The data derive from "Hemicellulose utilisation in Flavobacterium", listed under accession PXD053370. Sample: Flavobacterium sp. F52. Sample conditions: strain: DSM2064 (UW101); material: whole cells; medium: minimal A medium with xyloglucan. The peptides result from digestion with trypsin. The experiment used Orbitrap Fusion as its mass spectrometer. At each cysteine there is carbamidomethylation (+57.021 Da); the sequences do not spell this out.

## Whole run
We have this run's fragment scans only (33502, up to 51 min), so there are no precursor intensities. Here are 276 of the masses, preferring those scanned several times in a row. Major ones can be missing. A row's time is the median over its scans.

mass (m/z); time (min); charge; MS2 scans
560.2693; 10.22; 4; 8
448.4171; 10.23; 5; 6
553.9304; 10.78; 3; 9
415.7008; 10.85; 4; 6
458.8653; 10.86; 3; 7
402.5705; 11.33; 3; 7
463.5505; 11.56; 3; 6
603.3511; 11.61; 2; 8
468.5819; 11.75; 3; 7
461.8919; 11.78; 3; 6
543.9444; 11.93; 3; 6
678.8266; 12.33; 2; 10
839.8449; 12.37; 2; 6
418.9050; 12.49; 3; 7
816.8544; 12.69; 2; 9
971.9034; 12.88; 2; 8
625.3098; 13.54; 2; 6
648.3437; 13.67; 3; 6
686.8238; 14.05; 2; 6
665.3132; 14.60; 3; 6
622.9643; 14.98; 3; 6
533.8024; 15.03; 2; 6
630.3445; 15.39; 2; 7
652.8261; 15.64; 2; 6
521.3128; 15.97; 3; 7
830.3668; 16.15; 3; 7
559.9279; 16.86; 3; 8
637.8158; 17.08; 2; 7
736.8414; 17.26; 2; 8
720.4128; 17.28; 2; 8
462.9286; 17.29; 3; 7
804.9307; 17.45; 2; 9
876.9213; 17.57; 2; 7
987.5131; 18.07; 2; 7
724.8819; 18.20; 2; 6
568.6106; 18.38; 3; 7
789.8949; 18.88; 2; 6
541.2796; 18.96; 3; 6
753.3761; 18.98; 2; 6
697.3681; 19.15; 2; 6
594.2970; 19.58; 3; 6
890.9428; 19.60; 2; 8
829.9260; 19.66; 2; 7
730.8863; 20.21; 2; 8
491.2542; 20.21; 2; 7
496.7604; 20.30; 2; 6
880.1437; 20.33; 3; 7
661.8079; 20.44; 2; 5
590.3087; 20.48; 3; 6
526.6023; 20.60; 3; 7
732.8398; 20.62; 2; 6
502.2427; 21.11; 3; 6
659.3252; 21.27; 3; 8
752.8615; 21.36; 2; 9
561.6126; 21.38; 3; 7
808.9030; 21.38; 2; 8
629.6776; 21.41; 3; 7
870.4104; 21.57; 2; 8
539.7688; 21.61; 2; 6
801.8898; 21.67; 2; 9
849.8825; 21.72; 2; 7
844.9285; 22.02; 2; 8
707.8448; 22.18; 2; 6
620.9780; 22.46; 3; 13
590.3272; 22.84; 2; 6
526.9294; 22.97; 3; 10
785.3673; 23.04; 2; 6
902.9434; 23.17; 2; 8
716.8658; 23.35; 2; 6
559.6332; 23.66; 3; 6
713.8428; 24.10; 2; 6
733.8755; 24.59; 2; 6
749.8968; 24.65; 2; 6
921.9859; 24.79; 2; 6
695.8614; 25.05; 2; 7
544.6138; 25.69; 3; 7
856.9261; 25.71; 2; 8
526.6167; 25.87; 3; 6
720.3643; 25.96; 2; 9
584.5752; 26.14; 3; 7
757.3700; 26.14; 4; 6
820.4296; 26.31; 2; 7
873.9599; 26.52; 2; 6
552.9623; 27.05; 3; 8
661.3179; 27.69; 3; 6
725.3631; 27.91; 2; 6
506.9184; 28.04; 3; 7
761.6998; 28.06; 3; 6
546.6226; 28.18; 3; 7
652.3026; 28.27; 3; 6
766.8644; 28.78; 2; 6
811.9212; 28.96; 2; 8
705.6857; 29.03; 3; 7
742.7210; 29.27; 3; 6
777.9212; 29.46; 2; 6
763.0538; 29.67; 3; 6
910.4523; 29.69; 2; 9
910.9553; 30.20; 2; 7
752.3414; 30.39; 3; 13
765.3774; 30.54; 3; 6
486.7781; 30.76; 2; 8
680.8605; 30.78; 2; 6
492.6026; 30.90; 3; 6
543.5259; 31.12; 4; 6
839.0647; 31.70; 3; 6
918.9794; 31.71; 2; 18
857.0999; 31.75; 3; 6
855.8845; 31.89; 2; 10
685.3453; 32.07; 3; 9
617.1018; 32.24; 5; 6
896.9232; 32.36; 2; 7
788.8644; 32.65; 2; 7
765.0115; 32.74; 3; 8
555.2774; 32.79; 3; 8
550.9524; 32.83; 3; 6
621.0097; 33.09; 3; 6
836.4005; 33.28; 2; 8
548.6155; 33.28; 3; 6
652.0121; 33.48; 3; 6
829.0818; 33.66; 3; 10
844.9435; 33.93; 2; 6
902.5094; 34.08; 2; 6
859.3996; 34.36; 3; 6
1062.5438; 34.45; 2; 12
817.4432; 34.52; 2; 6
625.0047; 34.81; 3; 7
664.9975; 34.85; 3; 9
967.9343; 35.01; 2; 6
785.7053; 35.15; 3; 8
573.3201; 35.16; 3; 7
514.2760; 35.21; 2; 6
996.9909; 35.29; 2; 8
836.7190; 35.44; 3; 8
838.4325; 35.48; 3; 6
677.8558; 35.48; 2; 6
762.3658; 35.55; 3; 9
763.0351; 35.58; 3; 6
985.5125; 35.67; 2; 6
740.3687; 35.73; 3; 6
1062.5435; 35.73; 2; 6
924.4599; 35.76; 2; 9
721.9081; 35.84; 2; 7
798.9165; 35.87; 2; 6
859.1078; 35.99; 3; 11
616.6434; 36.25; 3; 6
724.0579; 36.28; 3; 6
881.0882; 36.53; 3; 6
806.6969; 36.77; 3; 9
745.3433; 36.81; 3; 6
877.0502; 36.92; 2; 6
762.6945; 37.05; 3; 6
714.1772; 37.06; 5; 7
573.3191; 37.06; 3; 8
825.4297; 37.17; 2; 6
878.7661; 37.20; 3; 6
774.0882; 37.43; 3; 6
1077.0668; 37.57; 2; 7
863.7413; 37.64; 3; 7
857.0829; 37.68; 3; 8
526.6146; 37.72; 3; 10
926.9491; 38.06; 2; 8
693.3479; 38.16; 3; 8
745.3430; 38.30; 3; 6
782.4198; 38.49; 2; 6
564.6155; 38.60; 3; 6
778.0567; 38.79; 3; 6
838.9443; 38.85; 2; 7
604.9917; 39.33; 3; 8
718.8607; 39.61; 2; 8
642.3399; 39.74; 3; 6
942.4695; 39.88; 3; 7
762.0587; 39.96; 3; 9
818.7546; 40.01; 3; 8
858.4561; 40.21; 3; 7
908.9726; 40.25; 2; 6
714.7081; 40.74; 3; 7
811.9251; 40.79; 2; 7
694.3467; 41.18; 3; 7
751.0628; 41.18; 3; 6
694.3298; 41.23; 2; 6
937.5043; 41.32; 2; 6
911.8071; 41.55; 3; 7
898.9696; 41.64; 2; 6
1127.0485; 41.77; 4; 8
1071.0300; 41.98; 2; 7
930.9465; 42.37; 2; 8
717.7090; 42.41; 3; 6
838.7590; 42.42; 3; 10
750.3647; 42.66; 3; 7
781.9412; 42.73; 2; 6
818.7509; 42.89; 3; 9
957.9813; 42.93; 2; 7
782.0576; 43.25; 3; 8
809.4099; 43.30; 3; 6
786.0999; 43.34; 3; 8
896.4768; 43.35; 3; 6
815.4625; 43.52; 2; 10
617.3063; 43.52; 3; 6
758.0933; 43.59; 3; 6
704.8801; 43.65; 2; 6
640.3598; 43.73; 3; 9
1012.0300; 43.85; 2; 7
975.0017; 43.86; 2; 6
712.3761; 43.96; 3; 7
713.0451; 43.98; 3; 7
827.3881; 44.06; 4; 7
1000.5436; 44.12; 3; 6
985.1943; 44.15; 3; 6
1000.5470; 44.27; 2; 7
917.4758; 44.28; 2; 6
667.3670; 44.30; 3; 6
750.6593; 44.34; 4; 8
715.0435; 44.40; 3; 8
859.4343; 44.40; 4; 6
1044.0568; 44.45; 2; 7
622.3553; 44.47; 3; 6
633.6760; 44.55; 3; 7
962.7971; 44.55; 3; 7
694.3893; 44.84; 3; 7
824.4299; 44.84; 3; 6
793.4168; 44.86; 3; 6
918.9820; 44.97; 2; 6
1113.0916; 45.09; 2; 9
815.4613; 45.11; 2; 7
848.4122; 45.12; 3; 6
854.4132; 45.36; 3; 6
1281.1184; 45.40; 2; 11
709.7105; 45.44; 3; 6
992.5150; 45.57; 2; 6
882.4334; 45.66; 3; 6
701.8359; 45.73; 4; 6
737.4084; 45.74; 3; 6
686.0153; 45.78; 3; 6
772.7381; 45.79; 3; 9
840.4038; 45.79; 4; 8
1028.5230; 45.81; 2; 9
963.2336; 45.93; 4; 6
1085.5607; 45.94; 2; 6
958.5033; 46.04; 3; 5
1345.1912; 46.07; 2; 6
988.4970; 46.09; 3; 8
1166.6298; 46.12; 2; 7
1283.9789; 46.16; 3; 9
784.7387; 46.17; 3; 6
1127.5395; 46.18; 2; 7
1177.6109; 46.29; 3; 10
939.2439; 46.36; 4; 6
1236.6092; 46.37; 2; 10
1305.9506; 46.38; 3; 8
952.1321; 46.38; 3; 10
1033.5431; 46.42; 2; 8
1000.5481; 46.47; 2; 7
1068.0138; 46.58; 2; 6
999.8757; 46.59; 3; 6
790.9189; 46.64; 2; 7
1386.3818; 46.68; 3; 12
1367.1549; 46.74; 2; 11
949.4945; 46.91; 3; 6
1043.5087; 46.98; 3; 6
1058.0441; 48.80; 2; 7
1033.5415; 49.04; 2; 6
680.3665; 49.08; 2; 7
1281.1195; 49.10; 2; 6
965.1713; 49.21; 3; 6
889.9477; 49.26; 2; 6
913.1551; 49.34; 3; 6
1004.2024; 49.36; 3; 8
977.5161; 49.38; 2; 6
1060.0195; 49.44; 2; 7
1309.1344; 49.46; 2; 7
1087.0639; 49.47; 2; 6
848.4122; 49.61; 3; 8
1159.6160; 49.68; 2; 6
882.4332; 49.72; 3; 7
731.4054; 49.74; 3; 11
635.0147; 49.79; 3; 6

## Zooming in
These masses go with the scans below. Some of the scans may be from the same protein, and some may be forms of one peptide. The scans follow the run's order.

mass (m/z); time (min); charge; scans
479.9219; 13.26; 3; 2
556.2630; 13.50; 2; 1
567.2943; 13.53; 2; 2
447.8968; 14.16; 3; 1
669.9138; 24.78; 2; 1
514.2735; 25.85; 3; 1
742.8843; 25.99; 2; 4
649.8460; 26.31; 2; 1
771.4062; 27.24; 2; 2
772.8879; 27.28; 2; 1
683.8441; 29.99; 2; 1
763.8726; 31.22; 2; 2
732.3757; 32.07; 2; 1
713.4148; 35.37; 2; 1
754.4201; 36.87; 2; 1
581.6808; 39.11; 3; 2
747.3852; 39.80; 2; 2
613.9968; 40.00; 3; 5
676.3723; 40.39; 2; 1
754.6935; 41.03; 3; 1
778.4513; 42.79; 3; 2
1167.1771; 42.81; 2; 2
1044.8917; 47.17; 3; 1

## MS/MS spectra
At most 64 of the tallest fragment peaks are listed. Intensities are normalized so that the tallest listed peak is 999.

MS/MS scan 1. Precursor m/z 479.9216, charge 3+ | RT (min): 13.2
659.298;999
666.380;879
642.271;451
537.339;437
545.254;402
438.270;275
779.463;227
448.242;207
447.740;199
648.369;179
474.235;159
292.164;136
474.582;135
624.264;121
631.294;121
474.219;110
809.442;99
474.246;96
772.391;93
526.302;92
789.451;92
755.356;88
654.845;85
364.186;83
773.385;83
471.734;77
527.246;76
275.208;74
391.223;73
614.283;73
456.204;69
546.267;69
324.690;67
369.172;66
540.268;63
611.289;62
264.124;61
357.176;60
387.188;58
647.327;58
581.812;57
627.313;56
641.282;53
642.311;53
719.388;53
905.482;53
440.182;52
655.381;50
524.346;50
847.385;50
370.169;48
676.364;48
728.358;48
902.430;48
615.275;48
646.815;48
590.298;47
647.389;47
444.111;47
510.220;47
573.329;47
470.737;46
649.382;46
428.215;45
Hits:
#1 KEESANIEVYKK (0.99)
Peak annotations: b(6) = 659.298, y(5) = 666.380, b(6)-NH3 = 642.271, y(4) = 537.339, b(5) = 545.254, y(3) = 438.270, y(6) = 779.463, y(5)-H2O = 648.369, internal-YK = 292.164, precursor-NH3 3+ isotope = 474.582, b(4) = 474.219, precursor-NH3 3+ = 474.246, b(7) = 772.391, b(7)-NH3 = 755.356, b(5)-H2O = 527.246, y(2) = 275.208, b(4)-H2O = 456.204, y(5)-H2O 2+ = 324.690, b(3)-H2O = 369.172, b(5)-H2O 2+ = 264.124, internal-NIE = 357.176, b(3) = 387.188, y(10)-H2O 2+ = 581.812, b(6)-H2O = 641.282, y(11)-NH3 2+ = 646.815, internal-ANIE = 428.215

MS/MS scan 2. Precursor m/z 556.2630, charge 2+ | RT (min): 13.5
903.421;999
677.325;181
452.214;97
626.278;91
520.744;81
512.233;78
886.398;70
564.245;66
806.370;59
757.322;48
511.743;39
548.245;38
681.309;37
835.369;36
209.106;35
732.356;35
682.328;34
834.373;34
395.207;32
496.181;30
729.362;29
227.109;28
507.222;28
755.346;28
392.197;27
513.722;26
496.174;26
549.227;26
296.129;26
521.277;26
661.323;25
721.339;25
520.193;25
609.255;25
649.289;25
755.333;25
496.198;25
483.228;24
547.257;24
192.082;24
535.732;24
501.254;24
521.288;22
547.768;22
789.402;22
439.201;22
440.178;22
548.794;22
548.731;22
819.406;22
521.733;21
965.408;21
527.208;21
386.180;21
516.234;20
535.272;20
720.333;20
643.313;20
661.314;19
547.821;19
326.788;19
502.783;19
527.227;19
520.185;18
Hits:
#1 AHPELGDNMK (0.99)
Source protein: Amidophosphoribosyltransferase (NU08_0730, A0A444W2H1, Flavobacterium anhuiense)
Peak annotations: y(8) = 903.421, y(6) = 677.325, y(8) 2+ = 452.214, internal-PELGDN = 626.278, y(9) 2+ = 520.744, y(9)-NH3 2+ = 512.233, y(8)-NH3 = 886.398, y(5) = 564.245, y(7) = 806.370, y(9)-H2O 2+ = 511.743, b(8) isotope = 835.369, b(2) = 209.106, b(8) = 834.373, y(4) = 507.222, y(3) = 392.197, precursor-H2O 2+ = 547.257, b(9) = 965.408, b(7) = 720.333

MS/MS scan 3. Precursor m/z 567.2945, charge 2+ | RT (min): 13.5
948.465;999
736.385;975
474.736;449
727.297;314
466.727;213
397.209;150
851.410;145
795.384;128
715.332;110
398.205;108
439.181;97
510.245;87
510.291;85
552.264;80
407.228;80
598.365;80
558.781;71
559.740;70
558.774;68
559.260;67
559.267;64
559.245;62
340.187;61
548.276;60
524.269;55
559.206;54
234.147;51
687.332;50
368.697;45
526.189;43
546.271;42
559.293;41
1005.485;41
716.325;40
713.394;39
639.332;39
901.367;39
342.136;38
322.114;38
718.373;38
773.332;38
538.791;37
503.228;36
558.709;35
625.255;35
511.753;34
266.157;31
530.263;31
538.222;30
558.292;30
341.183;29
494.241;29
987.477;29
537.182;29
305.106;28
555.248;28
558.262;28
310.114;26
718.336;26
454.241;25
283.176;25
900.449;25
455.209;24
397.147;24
Hits:
#1 GKPDPEIYSK (0.99)
Peak annotations: y(8) = 948.465, y(6) = 736.385, y(8) 2+ = 474.736, y(3) = 397.209, y(7) = 851.410, internal-PDPEIY = 715.332, b(4) = 398.205, internal-PDPE = 439.181, y(4) = 510.291, internal-PDPEI = 552.264, precursor-NH3 2+ = 558.781, internal-PEI = 340.187, y(2) = 234.147, y(6) 2+ = 368.697, y(5) = 639.332, y(6)-H2O = 718.373, y(9) 2+ = 538.791, precursor-H2O 2+ = 558.292, internal-KPD = 341.183, b(9) 2+ = 494.241, b(9) = 987.477, b(3) = 283.176, b(8) = 900.449

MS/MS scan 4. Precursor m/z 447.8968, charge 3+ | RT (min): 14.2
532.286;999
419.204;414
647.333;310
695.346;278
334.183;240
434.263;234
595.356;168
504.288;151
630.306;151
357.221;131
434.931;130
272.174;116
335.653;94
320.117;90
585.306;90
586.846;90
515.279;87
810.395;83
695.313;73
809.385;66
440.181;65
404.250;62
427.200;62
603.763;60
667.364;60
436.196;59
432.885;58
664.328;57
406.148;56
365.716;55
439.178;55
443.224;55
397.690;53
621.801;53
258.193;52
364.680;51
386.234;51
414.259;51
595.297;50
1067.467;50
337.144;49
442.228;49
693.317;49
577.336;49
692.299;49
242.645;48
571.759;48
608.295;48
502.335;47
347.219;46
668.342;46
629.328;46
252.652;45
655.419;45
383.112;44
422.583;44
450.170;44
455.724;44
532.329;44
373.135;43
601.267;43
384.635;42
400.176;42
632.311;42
Hits:
#1 FRDLYNEEKK (0.99)
Peak annotations: b(4) = 532.286, b(3) = 419.204, y(5) = 647.333, b(5) = 695.346, a(4) = 504.288, y(5)-NH3 = 630.306, y(4)-H2O = 515.279, y(6) = 810.395, b(6) = 809.385, y(3) = 404.250, y(3)-H2O = 386.234, b(8) = 1067.467, precursor-NH3 3+ = 442.228, y(5)-H2O = 629.328, internal-NEE = 373.135

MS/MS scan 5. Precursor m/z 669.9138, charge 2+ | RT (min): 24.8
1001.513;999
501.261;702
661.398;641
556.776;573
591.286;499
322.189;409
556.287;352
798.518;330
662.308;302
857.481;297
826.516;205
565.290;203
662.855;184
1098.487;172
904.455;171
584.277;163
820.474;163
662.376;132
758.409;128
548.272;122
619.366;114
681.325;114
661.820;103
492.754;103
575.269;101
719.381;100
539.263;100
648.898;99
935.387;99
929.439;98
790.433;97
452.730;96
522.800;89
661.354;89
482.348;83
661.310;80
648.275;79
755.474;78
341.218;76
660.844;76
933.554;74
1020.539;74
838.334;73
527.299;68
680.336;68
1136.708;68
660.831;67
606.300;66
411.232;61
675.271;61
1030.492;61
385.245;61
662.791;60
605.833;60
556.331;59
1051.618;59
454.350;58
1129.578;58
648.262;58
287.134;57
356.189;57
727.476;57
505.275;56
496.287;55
Hits:
#1 RIVIVSSAPQIR (0.90)
Source protein: Amidophosphoribosyltransferase (NU08_0730, A0A444W2H1, Flavobacterium anhuiense)
Peak annotations: precursor-NH3 2+ = 661.398, a(8) = 798.518, y(8) = 857.481, b(8) = 826.516, y(7) = 758.409, b(4) = 482.348, b(7) = 755.474, b(10) = 1051.618, a(4) = 454.350, a(7) = 727.476, y(4)-NH3 = 496.287

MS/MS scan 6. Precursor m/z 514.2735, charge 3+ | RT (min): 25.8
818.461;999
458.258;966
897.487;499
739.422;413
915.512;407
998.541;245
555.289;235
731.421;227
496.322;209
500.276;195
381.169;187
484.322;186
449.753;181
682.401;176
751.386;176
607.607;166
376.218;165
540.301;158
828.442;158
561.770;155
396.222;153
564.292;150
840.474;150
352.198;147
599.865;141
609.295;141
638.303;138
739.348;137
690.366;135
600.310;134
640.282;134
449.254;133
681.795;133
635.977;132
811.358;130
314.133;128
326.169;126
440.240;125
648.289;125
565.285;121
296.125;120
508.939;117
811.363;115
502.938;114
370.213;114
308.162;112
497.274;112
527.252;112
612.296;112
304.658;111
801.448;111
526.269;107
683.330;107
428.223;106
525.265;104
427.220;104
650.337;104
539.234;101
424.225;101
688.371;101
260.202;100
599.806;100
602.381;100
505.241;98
Hits:
#1 QLTAETGTGWHVIK (0.99)
Source protein: Succinate--CoA ligase [ADP-forming] subunit beta (sucC, A0AAC9CYZ6, Flavobacterium anhuiense)
Peak annotations: y(8) = 897.487, y(6) = 739.422, y(9) = 998.541, y(10)-H2O 2+ = 555.289, y(4) = 496.322, y(5) = 682.401, b(4)-H2O = 396.222, y(10) 2+ = 564.292, y(7) = 840.474, y(11) 2+ isotope = 600.310, y(8) 2+ = 449.254, b(3)-NH3 = 326.169, y(8)-H2O 2+ = 440.240, y(6) 2+ = 370.213, b(7)-H2O = 683.330, b(5)-H2O = 525.265, y(12) 2+ = 650.337, y(2) = 260.202, y(11) 2+ = 599.806
Probably mixed in: LPSELLTQK (2+, m/z 514.80): y(3) = 376.218, b(4) = 427.220, b(5) = 540.301, y(5) = 602.381, y(7) = 818.461, y(8) = 915.512

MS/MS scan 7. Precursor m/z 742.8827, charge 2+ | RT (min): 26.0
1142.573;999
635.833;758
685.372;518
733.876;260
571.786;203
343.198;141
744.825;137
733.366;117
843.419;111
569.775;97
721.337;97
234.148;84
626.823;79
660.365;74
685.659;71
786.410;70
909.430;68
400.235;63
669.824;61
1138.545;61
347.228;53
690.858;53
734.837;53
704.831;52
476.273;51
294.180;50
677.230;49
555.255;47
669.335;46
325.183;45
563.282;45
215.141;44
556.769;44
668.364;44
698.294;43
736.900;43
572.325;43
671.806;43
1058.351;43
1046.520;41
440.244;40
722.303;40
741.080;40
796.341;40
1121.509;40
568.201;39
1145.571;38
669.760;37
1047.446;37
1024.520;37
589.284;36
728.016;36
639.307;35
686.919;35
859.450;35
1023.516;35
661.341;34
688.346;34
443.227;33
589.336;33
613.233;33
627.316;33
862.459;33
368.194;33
Hits:
#1 DVKPTTGFYEISK (0.99)
Source protein: Enamine deaminase RidA, house cleaning of reactive enamine intermediates, YjgF/YER057c/UK114 family (SAMN02927916_1555, A0ABY0LJF6, Flavobacterium anhuiense)
Peak annotations: y(10) = 1142.573, y(11) 2+ = 635.833, y(12) 2+ = 685.372, precursor-H2O 2+ = 733.876, y(10) 2+ = 571.786, b(3) = 343.198, y(7) = 843.419, b(10) 2+ = 569.775, y(2) = 234.148, y(11)-H2O 2+ = 626.823, y(6) = 786.410, b(12) 2+ = 669.824, b(10) = 1138.545, y(3) = 347.228, y(4) = 476.273, b(3)-H2O = 325.183, y(10)-NH3 2+ = 563.282, b(4) = 440.244, b(10)-NH3 = 1121.509, y(11)-NH3 2+ = 627.316

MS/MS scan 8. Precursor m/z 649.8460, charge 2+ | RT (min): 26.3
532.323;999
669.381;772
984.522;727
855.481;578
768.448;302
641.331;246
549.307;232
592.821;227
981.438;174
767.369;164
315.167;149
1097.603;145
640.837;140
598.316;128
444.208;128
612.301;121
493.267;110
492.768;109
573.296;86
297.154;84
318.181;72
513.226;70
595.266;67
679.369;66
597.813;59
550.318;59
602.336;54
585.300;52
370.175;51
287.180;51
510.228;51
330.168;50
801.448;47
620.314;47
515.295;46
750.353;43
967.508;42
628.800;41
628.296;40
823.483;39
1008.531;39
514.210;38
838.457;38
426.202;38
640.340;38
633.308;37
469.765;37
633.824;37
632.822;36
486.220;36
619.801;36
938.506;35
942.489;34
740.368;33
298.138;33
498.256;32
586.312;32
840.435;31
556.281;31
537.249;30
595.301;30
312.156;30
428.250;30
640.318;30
Hits:
#1 NSIESVHPFLR (0.99)
Source protein: Amidophosphoribosyltransferase (NU08_0730, A0A444W2H1, Flavobacterium anhuiense)
Peak annotations: y(4) = 532.323, y(5) = 669.381, y(8) = 984.522, y(7) = 855.481, y(6) = 768.448, precursor-NH3 2+ = 641.331, y(9) 2+ = 549.307, y(10) 2+ = 592.821, b(7) = 767.369, b(3) = 315.167, y(9) = 1097.603, precursor-H2O 2+ = 640.837, b(4) = 444.208, b(6)-H2O = 612.301, y(8) 2+ isotope = 493.267, y(8) 2+ = 492.768, b(3)-H2O = 297.154, b(5)-H2O = 513.226, internal-SIE = 330.168, y(4)-NH3 = 515.295, y(8)-NH3 = 967.508, b(5)-NH3 = 514.210, y(7)-NH3 = 838.457, b(4)-H2O = 426.202, b(3)-NH3 = 298.138, internal-SIE-H2O = 312.156, y(7) 2+ = 428.250

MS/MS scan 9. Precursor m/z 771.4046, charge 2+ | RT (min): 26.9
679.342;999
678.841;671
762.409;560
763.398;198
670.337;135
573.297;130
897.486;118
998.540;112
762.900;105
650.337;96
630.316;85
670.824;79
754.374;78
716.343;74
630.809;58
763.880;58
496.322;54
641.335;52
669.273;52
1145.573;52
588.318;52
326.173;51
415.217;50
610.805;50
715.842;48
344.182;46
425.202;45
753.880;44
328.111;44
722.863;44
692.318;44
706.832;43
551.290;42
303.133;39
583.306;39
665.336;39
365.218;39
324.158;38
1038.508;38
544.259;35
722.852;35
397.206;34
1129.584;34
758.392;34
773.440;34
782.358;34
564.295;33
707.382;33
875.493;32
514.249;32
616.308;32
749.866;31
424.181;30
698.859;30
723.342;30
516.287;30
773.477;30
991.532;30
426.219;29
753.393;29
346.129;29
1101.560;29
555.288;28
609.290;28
Compared with scan 6, this peptide measures about 1.00 Da heavier. The peaks in common include scan 6's y(4), y(8), y(9), y(10) 2+ and y(12) 2+.
Hits:
#1 Q(deam)LTAETGTGWHVIK (0.60)
Source protein: Succinate--CoA ligase [ADP-forming] subunit beta (sucC, A0AAC9CYZ6, Flavobacterium anhuiense), if the peptide is right
Peak annotations: y(8) = 897.486, y(9) = 998.540, y(12) 2+ = 650.337, y(4) = 496.322, y(12)-H2O 2+ = 641.335, b(3)-H2O = 326.173, b(4) = 415.217, b(3) = 344.182, b(5) = 544.259, b(4)-H2O = 397.206, y(10) 2+ = 564.295, y(10)-H2O 2+ = 555.288

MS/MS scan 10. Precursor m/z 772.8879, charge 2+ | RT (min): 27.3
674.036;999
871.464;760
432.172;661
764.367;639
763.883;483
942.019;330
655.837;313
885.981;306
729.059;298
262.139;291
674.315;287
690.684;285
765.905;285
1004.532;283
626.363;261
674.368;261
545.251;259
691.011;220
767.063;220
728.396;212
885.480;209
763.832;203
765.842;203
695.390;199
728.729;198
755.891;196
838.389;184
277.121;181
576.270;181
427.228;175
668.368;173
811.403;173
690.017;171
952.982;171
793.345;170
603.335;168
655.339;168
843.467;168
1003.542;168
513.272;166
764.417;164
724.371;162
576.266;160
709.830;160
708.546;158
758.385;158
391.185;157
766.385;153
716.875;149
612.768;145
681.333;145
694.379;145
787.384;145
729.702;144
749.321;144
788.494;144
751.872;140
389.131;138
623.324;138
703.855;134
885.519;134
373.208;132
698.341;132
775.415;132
Hits:
#1 RENILTGSPWEDK (0.90)
Source protein: Enamine deaminase RidA, house cleaning of reactive enamine intermediates, YjgF/YER057c/UK114 family (SAMN02927916_1555, A0ABY0LJF6, Flavobacterium anhuiense)
Peak annotations: b(8) = 871.464, precursor-H2O 2+ = 763.883, y(2) = 262.139, y(5) = 674.315, b(5) = 626.363, b(8)-H2O 2+ = 427.228, a(8) = 843.467, y(3) = 391.185
Probably mixed in: MYHLLEHVGTKPNVFYHVK (3+, m/z 771.40): b(3) = 432.172, b(4) = 545.251, b(6) = 787.384, y(8) = 1003.542

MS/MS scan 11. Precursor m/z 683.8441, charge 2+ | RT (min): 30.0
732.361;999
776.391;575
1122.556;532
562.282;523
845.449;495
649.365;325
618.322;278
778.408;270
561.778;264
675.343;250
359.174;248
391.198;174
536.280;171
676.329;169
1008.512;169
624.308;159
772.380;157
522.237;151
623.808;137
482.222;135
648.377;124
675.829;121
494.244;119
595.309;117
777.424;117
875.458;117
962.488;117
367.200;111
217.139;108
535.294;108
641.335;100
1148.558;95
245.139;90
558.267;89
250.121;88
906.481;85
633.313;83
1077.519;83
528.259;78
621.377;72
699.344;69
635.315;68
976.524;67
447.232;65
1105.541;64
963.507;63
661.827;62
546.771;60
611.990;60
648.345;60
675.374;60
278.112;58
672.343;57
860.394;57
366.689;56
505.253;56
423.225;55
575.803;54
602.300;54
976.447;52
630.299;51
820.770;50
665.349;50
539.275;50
Hits:
#1 MINYIHIDGYK (0.99)
Peak annotations: y(6) = 732.361, y(9) = 1122.556, y(7) = 845.449, y(10) 2+ = 618.322, y(9) 2+ = 561.778, b(3) = 359.174, internal-INY = 391.198, y(8) = 1008.512, b(6) = 772.380, b(4) = 522.237, y(4) = 482.222, a(4) = 494.244, y(5) = 595.309, y(3) = 367.200, a(2) = 217.139, internal-NYIH = 528.259, b(5) = 635.315, y(9)-NH3 = 1105.541, internal-NY = 278.112, y(6) 2+ = 366.689, y(7) 2+ = 423.225

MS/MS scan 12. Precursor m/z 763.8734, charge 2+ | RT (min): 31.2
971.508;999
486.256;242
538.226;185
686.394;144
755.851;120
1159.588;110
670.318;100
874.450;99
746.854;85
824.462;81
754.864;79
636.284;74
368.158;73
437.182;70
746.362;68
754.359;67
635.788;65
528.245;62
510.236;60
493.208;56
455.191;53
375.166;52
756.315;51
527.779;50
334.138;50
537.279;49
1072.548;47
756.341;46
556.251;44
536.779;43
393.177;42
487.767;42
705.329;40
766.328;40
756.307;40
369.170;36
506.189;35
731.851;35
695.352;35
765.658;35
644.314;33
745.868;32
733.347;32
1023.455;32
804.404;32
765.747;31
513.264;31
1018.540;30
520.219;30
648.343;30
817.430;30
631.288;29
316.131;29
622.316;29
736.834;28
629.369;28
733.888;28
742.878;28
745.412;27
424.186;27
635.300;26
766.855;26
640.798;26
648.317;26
Hits:
#1 GFYSTPGMGLNQVR (0.99)
Source protein: Aminotransferase (aspC, A0AAC9CWV9, Flavobacterium anhuiense)
Peak annotations: y(9) = 971.508, y(9) 2+ = 486.256, b(5)-H2O = 538.226, y(6) = 686.394, y(11) = 1159.588, y(8) = 874.450, precursor-H2O 2+ = 754.864, b(3) = 368.158, b(4)-H2O = 437.182, b(4) = 455.191, y(10)-H2O 2+ = 527.779, y(10) 2+ isotope = 537.279, y(10) = 1072.548, y(10) 2+ = 536.779, y(7) = 817.430, y(5) = 629.369

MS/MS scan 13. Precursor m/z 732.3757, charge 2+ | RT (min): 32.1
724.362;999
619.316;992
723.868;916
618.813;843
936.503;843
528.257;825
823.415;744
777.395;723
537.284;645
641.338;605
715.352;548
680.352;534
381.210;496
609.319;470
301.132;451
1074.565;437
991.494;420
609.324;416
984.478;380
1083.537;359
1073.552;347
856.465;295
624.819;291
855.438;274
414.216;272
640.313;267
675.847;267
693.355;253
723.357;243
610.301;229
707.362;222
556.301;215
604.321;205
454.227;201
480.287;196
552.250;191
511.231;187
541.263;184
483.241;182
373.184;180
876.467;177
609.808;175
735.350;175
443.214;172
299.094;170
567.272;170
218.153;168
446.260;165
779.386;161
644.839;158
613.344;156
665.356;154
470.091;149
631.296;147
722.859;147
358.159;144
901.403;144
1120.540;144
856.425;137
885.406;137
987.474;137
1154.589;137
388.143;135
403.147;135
Hits:
#1 NLYHIVDEVYAK (0.99)
Source protein: Amidophosphoribosyltransferase (NU08_0730, A0A444W2H1, Flavobacterium anhuiense)
Peak annotations: y(6) = 724.362, y(10) 2+ isotope = 619.316, precursor-NH3 2+ = 723.868, y(10) 2+ = 618.813, y(8) = 936.503, b(4) = 528.257, y(7) = 823.415, y(9) 2+ = 537.284, b(5) = 641.338, y(3) = 381.210, internal-YH = 301.132, y(9) isotope = 1074.565, y(5) = 609.324, b(8) = 984.478, b(9) = 1083.537, y(9) = 1073.552, b(7) = 855.438, internal-LYH = 414.216, y(10)-NH3 2+ = 610.301, y(4) = 480.287, b(4)-NH3 = 511.231, b(3)-H2O = 373.184, y(10)-H2O 2+ = 609.808, internal-VDEV = 443.214, y(2) = 218.153, a(5) = 613.344

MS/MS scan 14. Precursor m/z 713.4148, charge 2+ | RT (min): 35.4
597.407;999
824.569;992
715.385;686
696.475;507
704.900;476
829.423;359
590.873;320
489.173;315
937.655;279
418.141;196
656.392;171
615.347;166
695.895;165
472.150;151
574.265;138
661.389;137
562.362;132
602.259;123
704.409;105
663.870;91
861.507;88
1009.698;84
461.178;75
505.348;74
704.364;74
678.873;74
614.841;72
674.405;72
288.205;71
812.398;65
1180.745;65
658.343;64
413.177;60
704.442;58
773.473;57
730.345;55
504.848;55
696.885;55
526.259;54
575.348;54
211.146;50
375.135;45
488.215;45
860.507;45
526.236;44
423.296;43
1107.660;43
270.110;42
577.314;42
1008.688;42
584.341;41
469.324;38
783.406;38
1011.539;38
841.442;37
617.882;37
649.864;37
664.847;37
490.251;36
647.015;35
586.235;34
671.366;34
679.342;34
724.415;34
Hits:
#1 NMGDAIKVPIIVR (0.99)
Source protein: Succinate--CoA ligase [ADP-forming] subunit beta (sucC, A0AAC9CYZ6, Flavobacterium anhuiense)
Peak annotations: y(5) = 597.407, y(7) = 824.569, y(6) = 696.475, precursor-NH3 2+ = 704.900, b(8) = 829.423, y(11) 2+ = 590.873, b(5) = 489.173, y(8) = 937.655, b(4) = 418.141, y(12) 2+ = 656.392, b(5)-NH3 = 472.150, a(6) = 574.265, y(10) 2+ = 562.362, b(6) = 602.259, precursor-H2O 2+ = 704.409, a(5) = 461.178, b(8)-NH3 = 812.398, y(11) = 1180.745, y(9) 2+ = 504.848, internal-PI = 211.146, internal-MGDA = 375.135, internal-VPII = 423.296, y(9) = 1008.688

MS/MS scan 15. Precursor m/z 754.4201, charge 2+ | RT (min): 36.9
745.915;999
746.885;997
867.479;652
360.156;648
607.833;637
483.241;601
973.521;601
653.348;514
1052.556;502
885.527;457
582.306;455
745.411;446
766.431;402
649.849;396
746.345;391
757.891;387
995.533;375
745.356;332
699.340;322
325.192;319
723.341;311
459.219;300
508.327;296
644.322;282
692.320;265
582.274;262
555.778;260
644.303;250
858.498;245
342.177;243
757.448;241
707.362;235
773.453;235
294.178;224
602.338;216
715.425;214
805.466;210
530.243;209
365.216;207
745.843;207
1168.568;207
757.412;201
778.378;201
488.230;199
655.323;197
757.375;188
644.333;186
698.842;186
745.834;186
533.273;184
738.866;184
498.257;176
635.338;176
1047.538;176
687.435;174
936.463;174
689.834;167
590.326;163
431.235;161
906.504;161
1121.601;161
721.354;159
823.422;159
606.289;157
Hits:
#1 RIAFNLGLSGNAFK (0.90)
Source protein: Succinate--CoA ligase [ADP-forming] subunit beta (sucC, A0AAC9CYZ6, Flavobacterium anhuiense)
Peak annotations: precursor-NH3 2+ = 745.915, b(12) 2+ = 607.833, b(8) = 885.527, precursor-H2O 2+ = 745.411, y(2) = 294.178, b(5) = 602.338, b(6) = 715.425, y(3) = 365.216, y(9) = 906.504, y(6)-NH3 = 606.289
Probably mixed in: NINYNIGYTYFK (2+, m/z 755.37): b(3) = 342.177, y(5) = 721.354, y(6) = 778.378, y(9) = 1168.568

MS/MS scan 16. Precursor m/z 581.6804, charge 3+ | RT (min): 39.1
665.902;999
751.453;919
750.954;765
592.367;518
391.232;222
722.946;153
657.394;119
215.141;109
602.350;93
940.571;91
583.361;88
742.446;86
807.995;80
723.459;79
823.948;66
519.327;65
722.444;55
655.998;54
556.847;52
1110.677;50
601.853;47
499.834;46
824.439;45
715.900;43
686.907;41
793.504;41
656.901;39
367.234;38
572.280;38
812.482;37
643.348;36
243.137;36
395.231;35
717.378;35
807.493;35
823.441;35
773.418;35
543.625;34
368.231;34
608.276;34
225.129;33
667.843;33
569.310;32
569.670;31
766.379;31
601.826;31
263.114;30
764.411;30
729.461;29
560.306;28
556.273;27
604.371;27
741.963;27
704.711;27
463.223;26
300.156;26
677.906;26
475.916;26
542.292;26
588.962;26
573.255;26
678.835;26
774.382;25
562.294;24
Hits:
#1 ELGLFANIRPIKPFK (0.99)
Peak annotations: y(11) 2+ = 665.902, y(13) 2+ isotope = 751.453, y(13) 2+ = 750.954, y(10) 2+ = 592.367, y(3) = 391.232, y(11)-NH3 2+ = 657.394, a(2) = 215.141, internal-PIKPF = 583.361, y(13)-NH3 2+ = 742.446, y(4) = 519.327, y(12) 2+ = 722.444, y(9) 2+ = 556.847, y(8) 2+ = 499.834, b(2) = 243.137, b(4)-H2O = 395.231, y(14) 2+ = 807.493, y(6) = 729.461, b(5) = 560.306, b(3) = 300.156, b(5)-H2O = 542.292

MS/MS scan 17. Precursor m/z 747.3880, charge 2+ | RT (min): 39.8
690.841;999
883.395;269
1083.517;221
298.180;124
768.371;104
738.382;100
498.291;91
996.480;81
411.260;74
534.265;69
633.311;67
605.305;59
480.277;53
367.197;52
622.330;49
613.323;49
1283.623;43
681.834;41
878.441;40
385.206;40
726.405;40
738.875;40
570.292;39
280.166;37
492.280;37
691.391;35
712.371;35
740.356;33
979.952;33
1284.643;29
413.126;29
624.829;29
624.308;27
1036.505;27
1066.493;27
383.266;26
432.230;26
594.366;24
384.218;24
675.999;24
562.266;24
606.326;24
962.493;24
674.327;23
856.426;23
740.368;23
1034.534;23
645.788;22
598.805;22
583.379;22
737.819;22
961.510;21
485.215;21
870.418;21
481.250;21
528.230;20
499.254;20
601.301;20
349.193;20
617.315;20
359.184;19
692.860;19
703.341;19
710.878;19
Hits:
#1 IPSISIDYAVMER (0.99)
Source protein: Alginate biosynthesis protein AlgA (algA, A0AAC9D1Y0, Flavobacterium anhuiense)
Peak annotations: y(12) 2+ = 690.841, y(7) = 883.395, y(9) = 1083.517, b(3) = 298.180, y(6) = 768.371, precursor-H2O 2+ = 738.382, b(5) = 498.291, y(8) = 996.480, b(4) = 411.260, y(4) = 534.265, y(11)-H2O 2+ = 633.311, y(5) = 605.305, b(5)-H2O = 480.277, y(11) = 1283.623, y(12)-H2O 2+ = 681.834, internal-PSIS = 385.206, b(7) = 726.405, precursor-NH3 2+ = 738.875, b(3)-H2O = 280.166, y(9)-NH3 = 1066.493, a(4) = 383.266, y(10) 2+ = 598.805

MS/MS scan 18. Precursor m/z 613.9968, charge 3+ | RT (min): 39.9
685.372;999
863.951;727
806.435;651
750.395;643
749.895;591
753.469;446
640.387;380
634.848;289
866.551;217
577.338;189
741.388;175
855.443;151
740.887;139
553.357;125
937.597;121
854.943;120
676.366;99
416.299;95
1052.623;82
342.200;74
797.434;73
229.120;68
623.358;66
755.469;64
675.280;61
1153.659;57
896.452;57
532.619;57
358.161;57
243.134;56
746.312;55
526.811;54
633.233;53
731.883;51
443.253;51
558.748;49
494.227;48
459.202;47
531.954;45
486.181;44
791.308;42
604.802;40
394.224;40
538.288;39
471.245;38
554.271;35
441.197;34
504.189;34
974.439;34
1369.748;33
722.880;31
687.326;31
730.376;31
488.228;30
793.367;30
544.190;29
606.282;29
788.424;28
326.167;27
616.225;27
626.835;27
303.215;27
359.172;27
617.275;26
Hits: no peptide assigned

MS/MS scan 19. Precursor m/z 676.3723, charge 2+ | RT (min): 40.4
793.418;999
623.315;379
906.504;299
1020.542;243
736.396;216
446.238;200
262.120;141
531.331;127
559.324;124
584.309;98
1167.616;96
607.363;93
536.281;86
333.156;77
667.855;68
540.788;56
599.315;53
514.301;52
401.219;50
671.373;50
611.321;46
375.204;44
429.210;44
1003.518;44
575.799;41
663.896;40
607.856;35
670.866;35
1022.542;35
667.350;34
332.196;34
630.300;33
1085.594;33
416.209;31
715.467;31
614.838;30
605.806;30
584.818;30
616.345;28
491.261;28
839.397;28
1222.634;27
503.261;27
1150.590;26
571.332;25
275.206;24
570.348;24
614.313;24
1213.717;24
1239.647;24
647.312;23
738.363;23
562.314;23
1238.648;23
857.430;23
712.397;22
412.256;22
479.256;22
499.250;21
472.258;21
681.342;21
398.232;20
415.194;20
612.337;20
Compared with scan 15, this peptide measures about 156.10 Da lighter. Shared peaks include that scan's y(9). Moved by the same mass: scan 15's b(5) to 446.238 (b(4) here), b(6) to 559.324 (b(5) here).
Hits:
#1 IAFNLGLSGNAFK (0.99)
Source protein: Succinate--CoA ligase [ADP-forming] subunit beta (sucC, A0AAC9CYZ6, Flavobacterium anhuiense)
Peak annotations: y(8) = 793.418, y(6) = 623.315, y(9) = 906.504, y(10) = 1020.542, y(7) = 736.396, b(4) = 446.238, internal-FN = 262.120, a(5) = 531.331, b(5) = 559.324, y(11) 2+ = 584.309, y(11) = 1167.616, y(5) = 536.281, internal-AFN = 333.156, precursor-NH3 2+ = 667.855, b(6)-NH3 = 599.315, y(12)-NH3 2+ = 611.321, internal-FNL = 375.204, b(4)-NH3 = 429.210, y(10)-NH3 = 1003.518, y(11)-NH3 2+ = 575.799, b(3) = 332.196, b(6) = 616.345, y(11)-NH3 = 1150.590, y(12) isotope = 1239.647, y(12) = 1238.648, b(7)-NH3 = 712.397, y(4) = 479.256

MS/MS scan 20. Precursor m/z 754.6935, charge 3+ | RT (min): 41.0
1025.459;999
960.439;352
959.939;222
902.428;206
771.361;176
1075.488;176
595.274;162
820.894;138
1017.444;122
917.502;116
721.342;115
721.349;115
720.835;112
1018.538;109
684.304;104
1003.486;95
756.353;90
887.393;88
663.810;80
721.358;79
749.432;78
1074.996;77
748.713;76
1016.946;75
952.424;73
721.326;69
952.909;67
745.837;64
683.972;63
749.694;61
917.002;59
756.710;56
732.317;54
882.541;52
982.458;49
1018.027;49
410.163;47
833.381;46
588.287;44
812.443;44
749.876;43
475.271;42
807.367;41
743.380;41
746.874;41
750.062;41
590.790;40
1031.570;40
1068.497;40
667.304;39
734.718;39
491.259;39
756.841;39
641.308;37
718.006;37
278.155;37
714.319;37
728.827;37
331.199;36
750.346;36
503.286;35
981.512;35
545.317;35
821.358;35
Hits:
#1 LVMDYVTNHWGITHWMMK (0.99)
Peak annotations: y(16) 2+ = 1025.459, y(15) 2+ isotope = 960.439, y(15) 2+ = 959.939, y(14) 2+ = 902.428, y(12) 2+ = 771.361, y(17) 2+ isotope = 1075.488, y(4) = 595.274, y(13) 2+ = 820.894, y(16)-NH3 2+ isotope = 1017.444, y(11) 2+ isotope = 721.342, y(11) 2+ = 720.835, y(16) 3+ isotope = 684.304, y(8) = 1003.486, y(10) 2+ = 663.810, b(6) = 721.358, y(17) 2+ = 1074.996, y(16)-NH3 2+ = 1016.946, y(16) 3+ = 683.972, y(6) = 833.381, y(2) = 278.155

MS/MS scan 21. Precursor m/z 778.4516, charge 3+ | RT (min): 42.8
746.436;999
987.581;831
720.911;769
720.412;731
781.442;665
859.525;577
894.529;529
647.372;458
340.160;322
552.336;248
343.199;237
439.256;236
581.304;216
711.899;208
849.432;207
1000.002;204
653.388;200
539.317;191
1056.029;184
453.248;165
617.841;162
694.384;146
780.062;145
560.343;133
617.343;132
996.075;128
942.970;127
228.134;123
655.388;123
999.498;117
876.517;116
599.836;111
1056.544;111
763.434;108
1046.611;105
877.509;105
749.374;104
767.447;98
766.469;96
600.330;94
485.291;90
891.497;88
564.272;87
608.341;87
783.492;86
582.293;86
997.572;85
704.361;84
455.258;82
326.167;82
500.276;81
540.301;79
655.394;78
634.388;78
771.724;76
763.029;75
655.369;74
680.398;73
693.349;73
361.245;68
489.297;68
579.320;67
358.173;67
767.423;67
Hits:
#1 LQTPVLEIPQNIQIVSAQTLK (0.99)
Peak annotations: y(7) = 746.436, y(9) = 987.581, y(13) 2+ isotope = 720.911, y(13) 2+ = 720.412, b(7) = 781.442, y(8) = 859.525, b(8) = 894.529, y(6) = 647.372, internal-PQN = 340.160, internal-PVLEI = 552.336, b(3) = 343.199, internal-PVLE = 439.256, internal-PQNIQ = 581.304, y(13)-NH3 2+ = 711.899, b(5) = 539.317, internal-IPQN = 453.248, internal-PQNIQI = 694.384, y(5) = 560.343, y(18) 2+ = 996.075, internal-NI = 228.134, b(8)-H2O = 876.517, b(7)-H2O = 763.434, y(19) 2+ = 1046.611, b(8)-NH3 = 877.509, y(9)-H2O 2+ = 485.291, b(3)-NH3 = 326.167, b(6)-H2O = 634.388, y(3) = 361.245, y(4) = 489.297

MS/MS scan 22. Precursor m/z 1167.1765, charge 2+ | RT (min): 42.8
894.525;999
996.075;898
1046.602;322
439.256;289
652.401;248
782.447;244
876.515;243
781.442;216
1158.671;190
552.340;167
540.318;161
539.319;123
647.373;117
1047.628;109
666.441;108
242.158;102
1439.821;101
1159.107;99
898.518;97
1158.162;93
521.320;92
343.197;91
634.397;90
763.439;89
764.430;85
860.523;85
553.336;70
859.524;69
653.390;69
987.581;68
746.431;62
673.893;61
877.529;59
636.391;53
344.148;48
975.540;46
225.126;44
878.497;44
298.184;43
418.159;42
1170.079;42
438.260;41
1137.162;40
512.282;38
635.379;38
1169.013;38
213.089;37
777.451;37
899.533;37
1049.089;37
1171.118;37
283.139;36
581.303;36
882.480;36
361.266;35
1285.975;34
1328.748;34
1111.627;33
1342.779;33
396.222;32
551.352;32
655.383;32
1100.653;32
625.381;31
The same neutral mass as scan 21, at another charge and at about the same time. The peaks in common include that scan's b(7), b(8), y(6), y(7), y(8), y(9), y(18) 2+ and y(19) 2+.
Hits:
#1 LQTPVLEIPQNIQIVSAQTLK (0.99)
Peak annotations: b(8) = 894.525, y(18) 2+ = 996.075, y(19) 2+ = 1046.602, internal-PVLE = 439.256, b(6) = 652.401, b(8)-H2O = 876.515, b(7) = 781.442, precursor-NH3 2+ = 1158.671, internal-PVLEI = 552.340, b(5) = 539.319, y(6) = 647.373, y(13) = 1439.821, precursor-H2O 2+ = 1158.162, b(3) = 343.197, b(6)-H2O = 634.397, b(7)-H2O = 763.439, y(8) = 859.524, y(9) = 987.581, y(7) = 746.431, b(2)-NH3 = 225.126, b(6)-NH3 = 635.379, internal-PQNIQ = 581.303, b(12)-H2O = 1328.748, y(12) = 1342.779, y(10) = 1100.653

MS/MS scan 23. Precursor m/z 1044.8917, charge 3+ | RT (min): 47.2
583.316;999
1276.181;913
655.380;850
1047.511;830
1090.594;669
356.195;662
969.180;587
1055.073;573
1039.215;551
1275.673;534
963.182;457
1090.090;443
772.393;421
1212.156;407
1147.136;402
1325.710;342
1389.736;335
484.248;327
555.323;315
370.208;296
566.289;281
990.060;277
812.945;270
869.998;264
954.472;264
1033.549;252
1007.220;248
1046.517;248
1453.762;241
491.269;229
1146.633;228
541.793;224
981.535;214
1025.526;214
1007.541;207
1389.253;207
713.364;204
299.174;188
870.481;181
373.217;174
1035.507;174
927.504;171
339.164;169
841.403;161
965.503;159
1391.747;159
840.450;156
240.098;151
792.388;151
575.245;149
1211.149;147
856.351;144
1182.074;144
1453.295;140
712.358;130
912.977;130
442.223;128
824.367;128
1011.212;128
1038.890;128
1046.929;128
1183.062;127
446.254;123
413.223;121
Hits:
#1 NLQQVEELAEQIIGMQLITPQTPPEGKK (0.90)
Source protein: Succinate--CoA ligase [ADP-forming] subunit beta (sucC, A0AAC9CYZ6, Flavobacterium anhuiense)
Peak annotations: b(5) = 583.316, y(23) 2+ isotope = 1276.181, y(6) = 655.380, y(20) 2+ isotope = 1090.594, b(3) = 356.195, y(26) 3+ = 969.180, precursor-NH3 3+ = 1039.215, y(23) 2+ = 1275.673, y(20) 2+ = 1090.090, y(21) 2+ isotope = 1147.136, b(4) = 484.248, a(5) = 555.323, y(7)-NH3 2+ = 370.208, b(5)-NH3 = 566.289, y(18) 2+ = 990.060, y(15) 2+ = 812.945, b(8) = 954.472, y(9) 2+ = 491.269, y(21) 2+ = 1146.633, y(10) 2+ = 541.793, y(9) = 981.535, b(9) = 1025.526, y(25) 2+ = 1389.253, b(3)-NH3 = 339.164, b(7) = 841.403, y(22) 2+ = 1211.149, y(26) 2+ = 1453.295, b(6) = 712.358, b(7)-NH3 = 824.367, precursor-H2O 3+ = 1038.890

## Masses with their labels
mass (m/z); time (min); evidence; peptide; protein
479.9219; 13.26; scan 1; KEESANIEVYKK; -
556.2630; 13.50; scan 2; AHPELGDNMK; Amidophosphoribosyltransferase (A0A444W2H1)
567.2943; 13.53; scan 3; GKPDPEIYSK; -
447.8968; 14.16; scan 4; FRDLYNEEKK; -
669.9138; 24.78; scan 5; RIVIVSSAPQIR; Amidophosphoribosyltransferase (A0A444W2H1)
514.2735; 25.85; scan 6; QLTAETGTGWHVIK; sucC
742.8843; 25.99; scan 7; DVKPTTGFYEISK; Enamine deaminase RidA, house cleaning of reactive enamine intermediates, YjgF/YER057c/UK114 family (A0ABY0LJF6)
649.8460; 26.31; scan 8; NSIESVHPFLR; Amidophosphoribosyltransferase (A0A444W2H1)
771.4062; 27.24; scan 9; Q(deam)LTAETGTGWHVIK (uncertain); sucC, if the peptide is right
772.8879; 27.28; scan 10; RENILTGSPWEDK; Enamine deaminase RidA, house cleaning of reactive enamine intermediates, YjgF/YER057c/UK114 family (A0ABY0LJF6)
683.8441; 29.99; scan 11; MINYIHIDGYK; -
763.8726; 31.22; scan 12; GFYSTPGMGLNQVR; aspC
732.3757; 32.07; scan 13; NLYHIVDEVYAK; Amidophosphoribosyltransferase (A0A444W2H1)
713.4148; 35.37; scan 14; NMGDAIKVPIIVR; sucC
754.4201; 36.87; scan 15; RIAFNLGLSGNAFK; sucC
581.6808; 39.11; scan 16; ELGLFANIRPIKPFK; -
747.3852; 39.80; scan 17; IPSISIDYAVMER; algA
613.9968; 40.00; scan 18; not assigned; -
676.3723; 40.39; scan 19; IAFNLGLSGNAFK; sucC
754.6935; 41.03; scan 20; LVMDYVTNHWGITHWMMK; -
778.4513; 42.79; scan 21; LQTPVLEIPQNIQIVSAQTLK; -
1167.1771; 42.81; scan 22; LQTPVLEIPQNIQIVSAQTLK; -
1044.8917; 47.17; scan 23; NLQQVEELAEQIIGMQLITPQTPPEGKK; sucC

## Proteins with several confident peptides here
- Scans 2, 5, 8 and 13: 4 peptides of Amidophosphoribosyltransferase (NU08_0730, A0A444W2H1, Flavobacterium anhuiense). These scans cover residues 96-105, 130-140, 484-495 and 524-535 of its 632 residues.
- Scans 6, 14, 15, 19 and 23: 5 peptides of Succinate--CoA ligase [ADP-forming] subunit beta (sucC, A0AAC9CYZ6, Flavobacterium anhuiense). These scans cover residues 67-80, 99-126, 201-214 and 377-389 of its 427 residues. Scan 9 may belong here too.
- Scans 7 and 10: 2 peptides of Enamine deaminase RidA, house cleaning of reactive enamine intermediates, YjgF/YER057c/UK114 family (SAMN02927916_1555, A0ABY0LJF6, Flavobacterium anhuiense). These scans cover residues 3-15 and 98-110 of its 126 residues.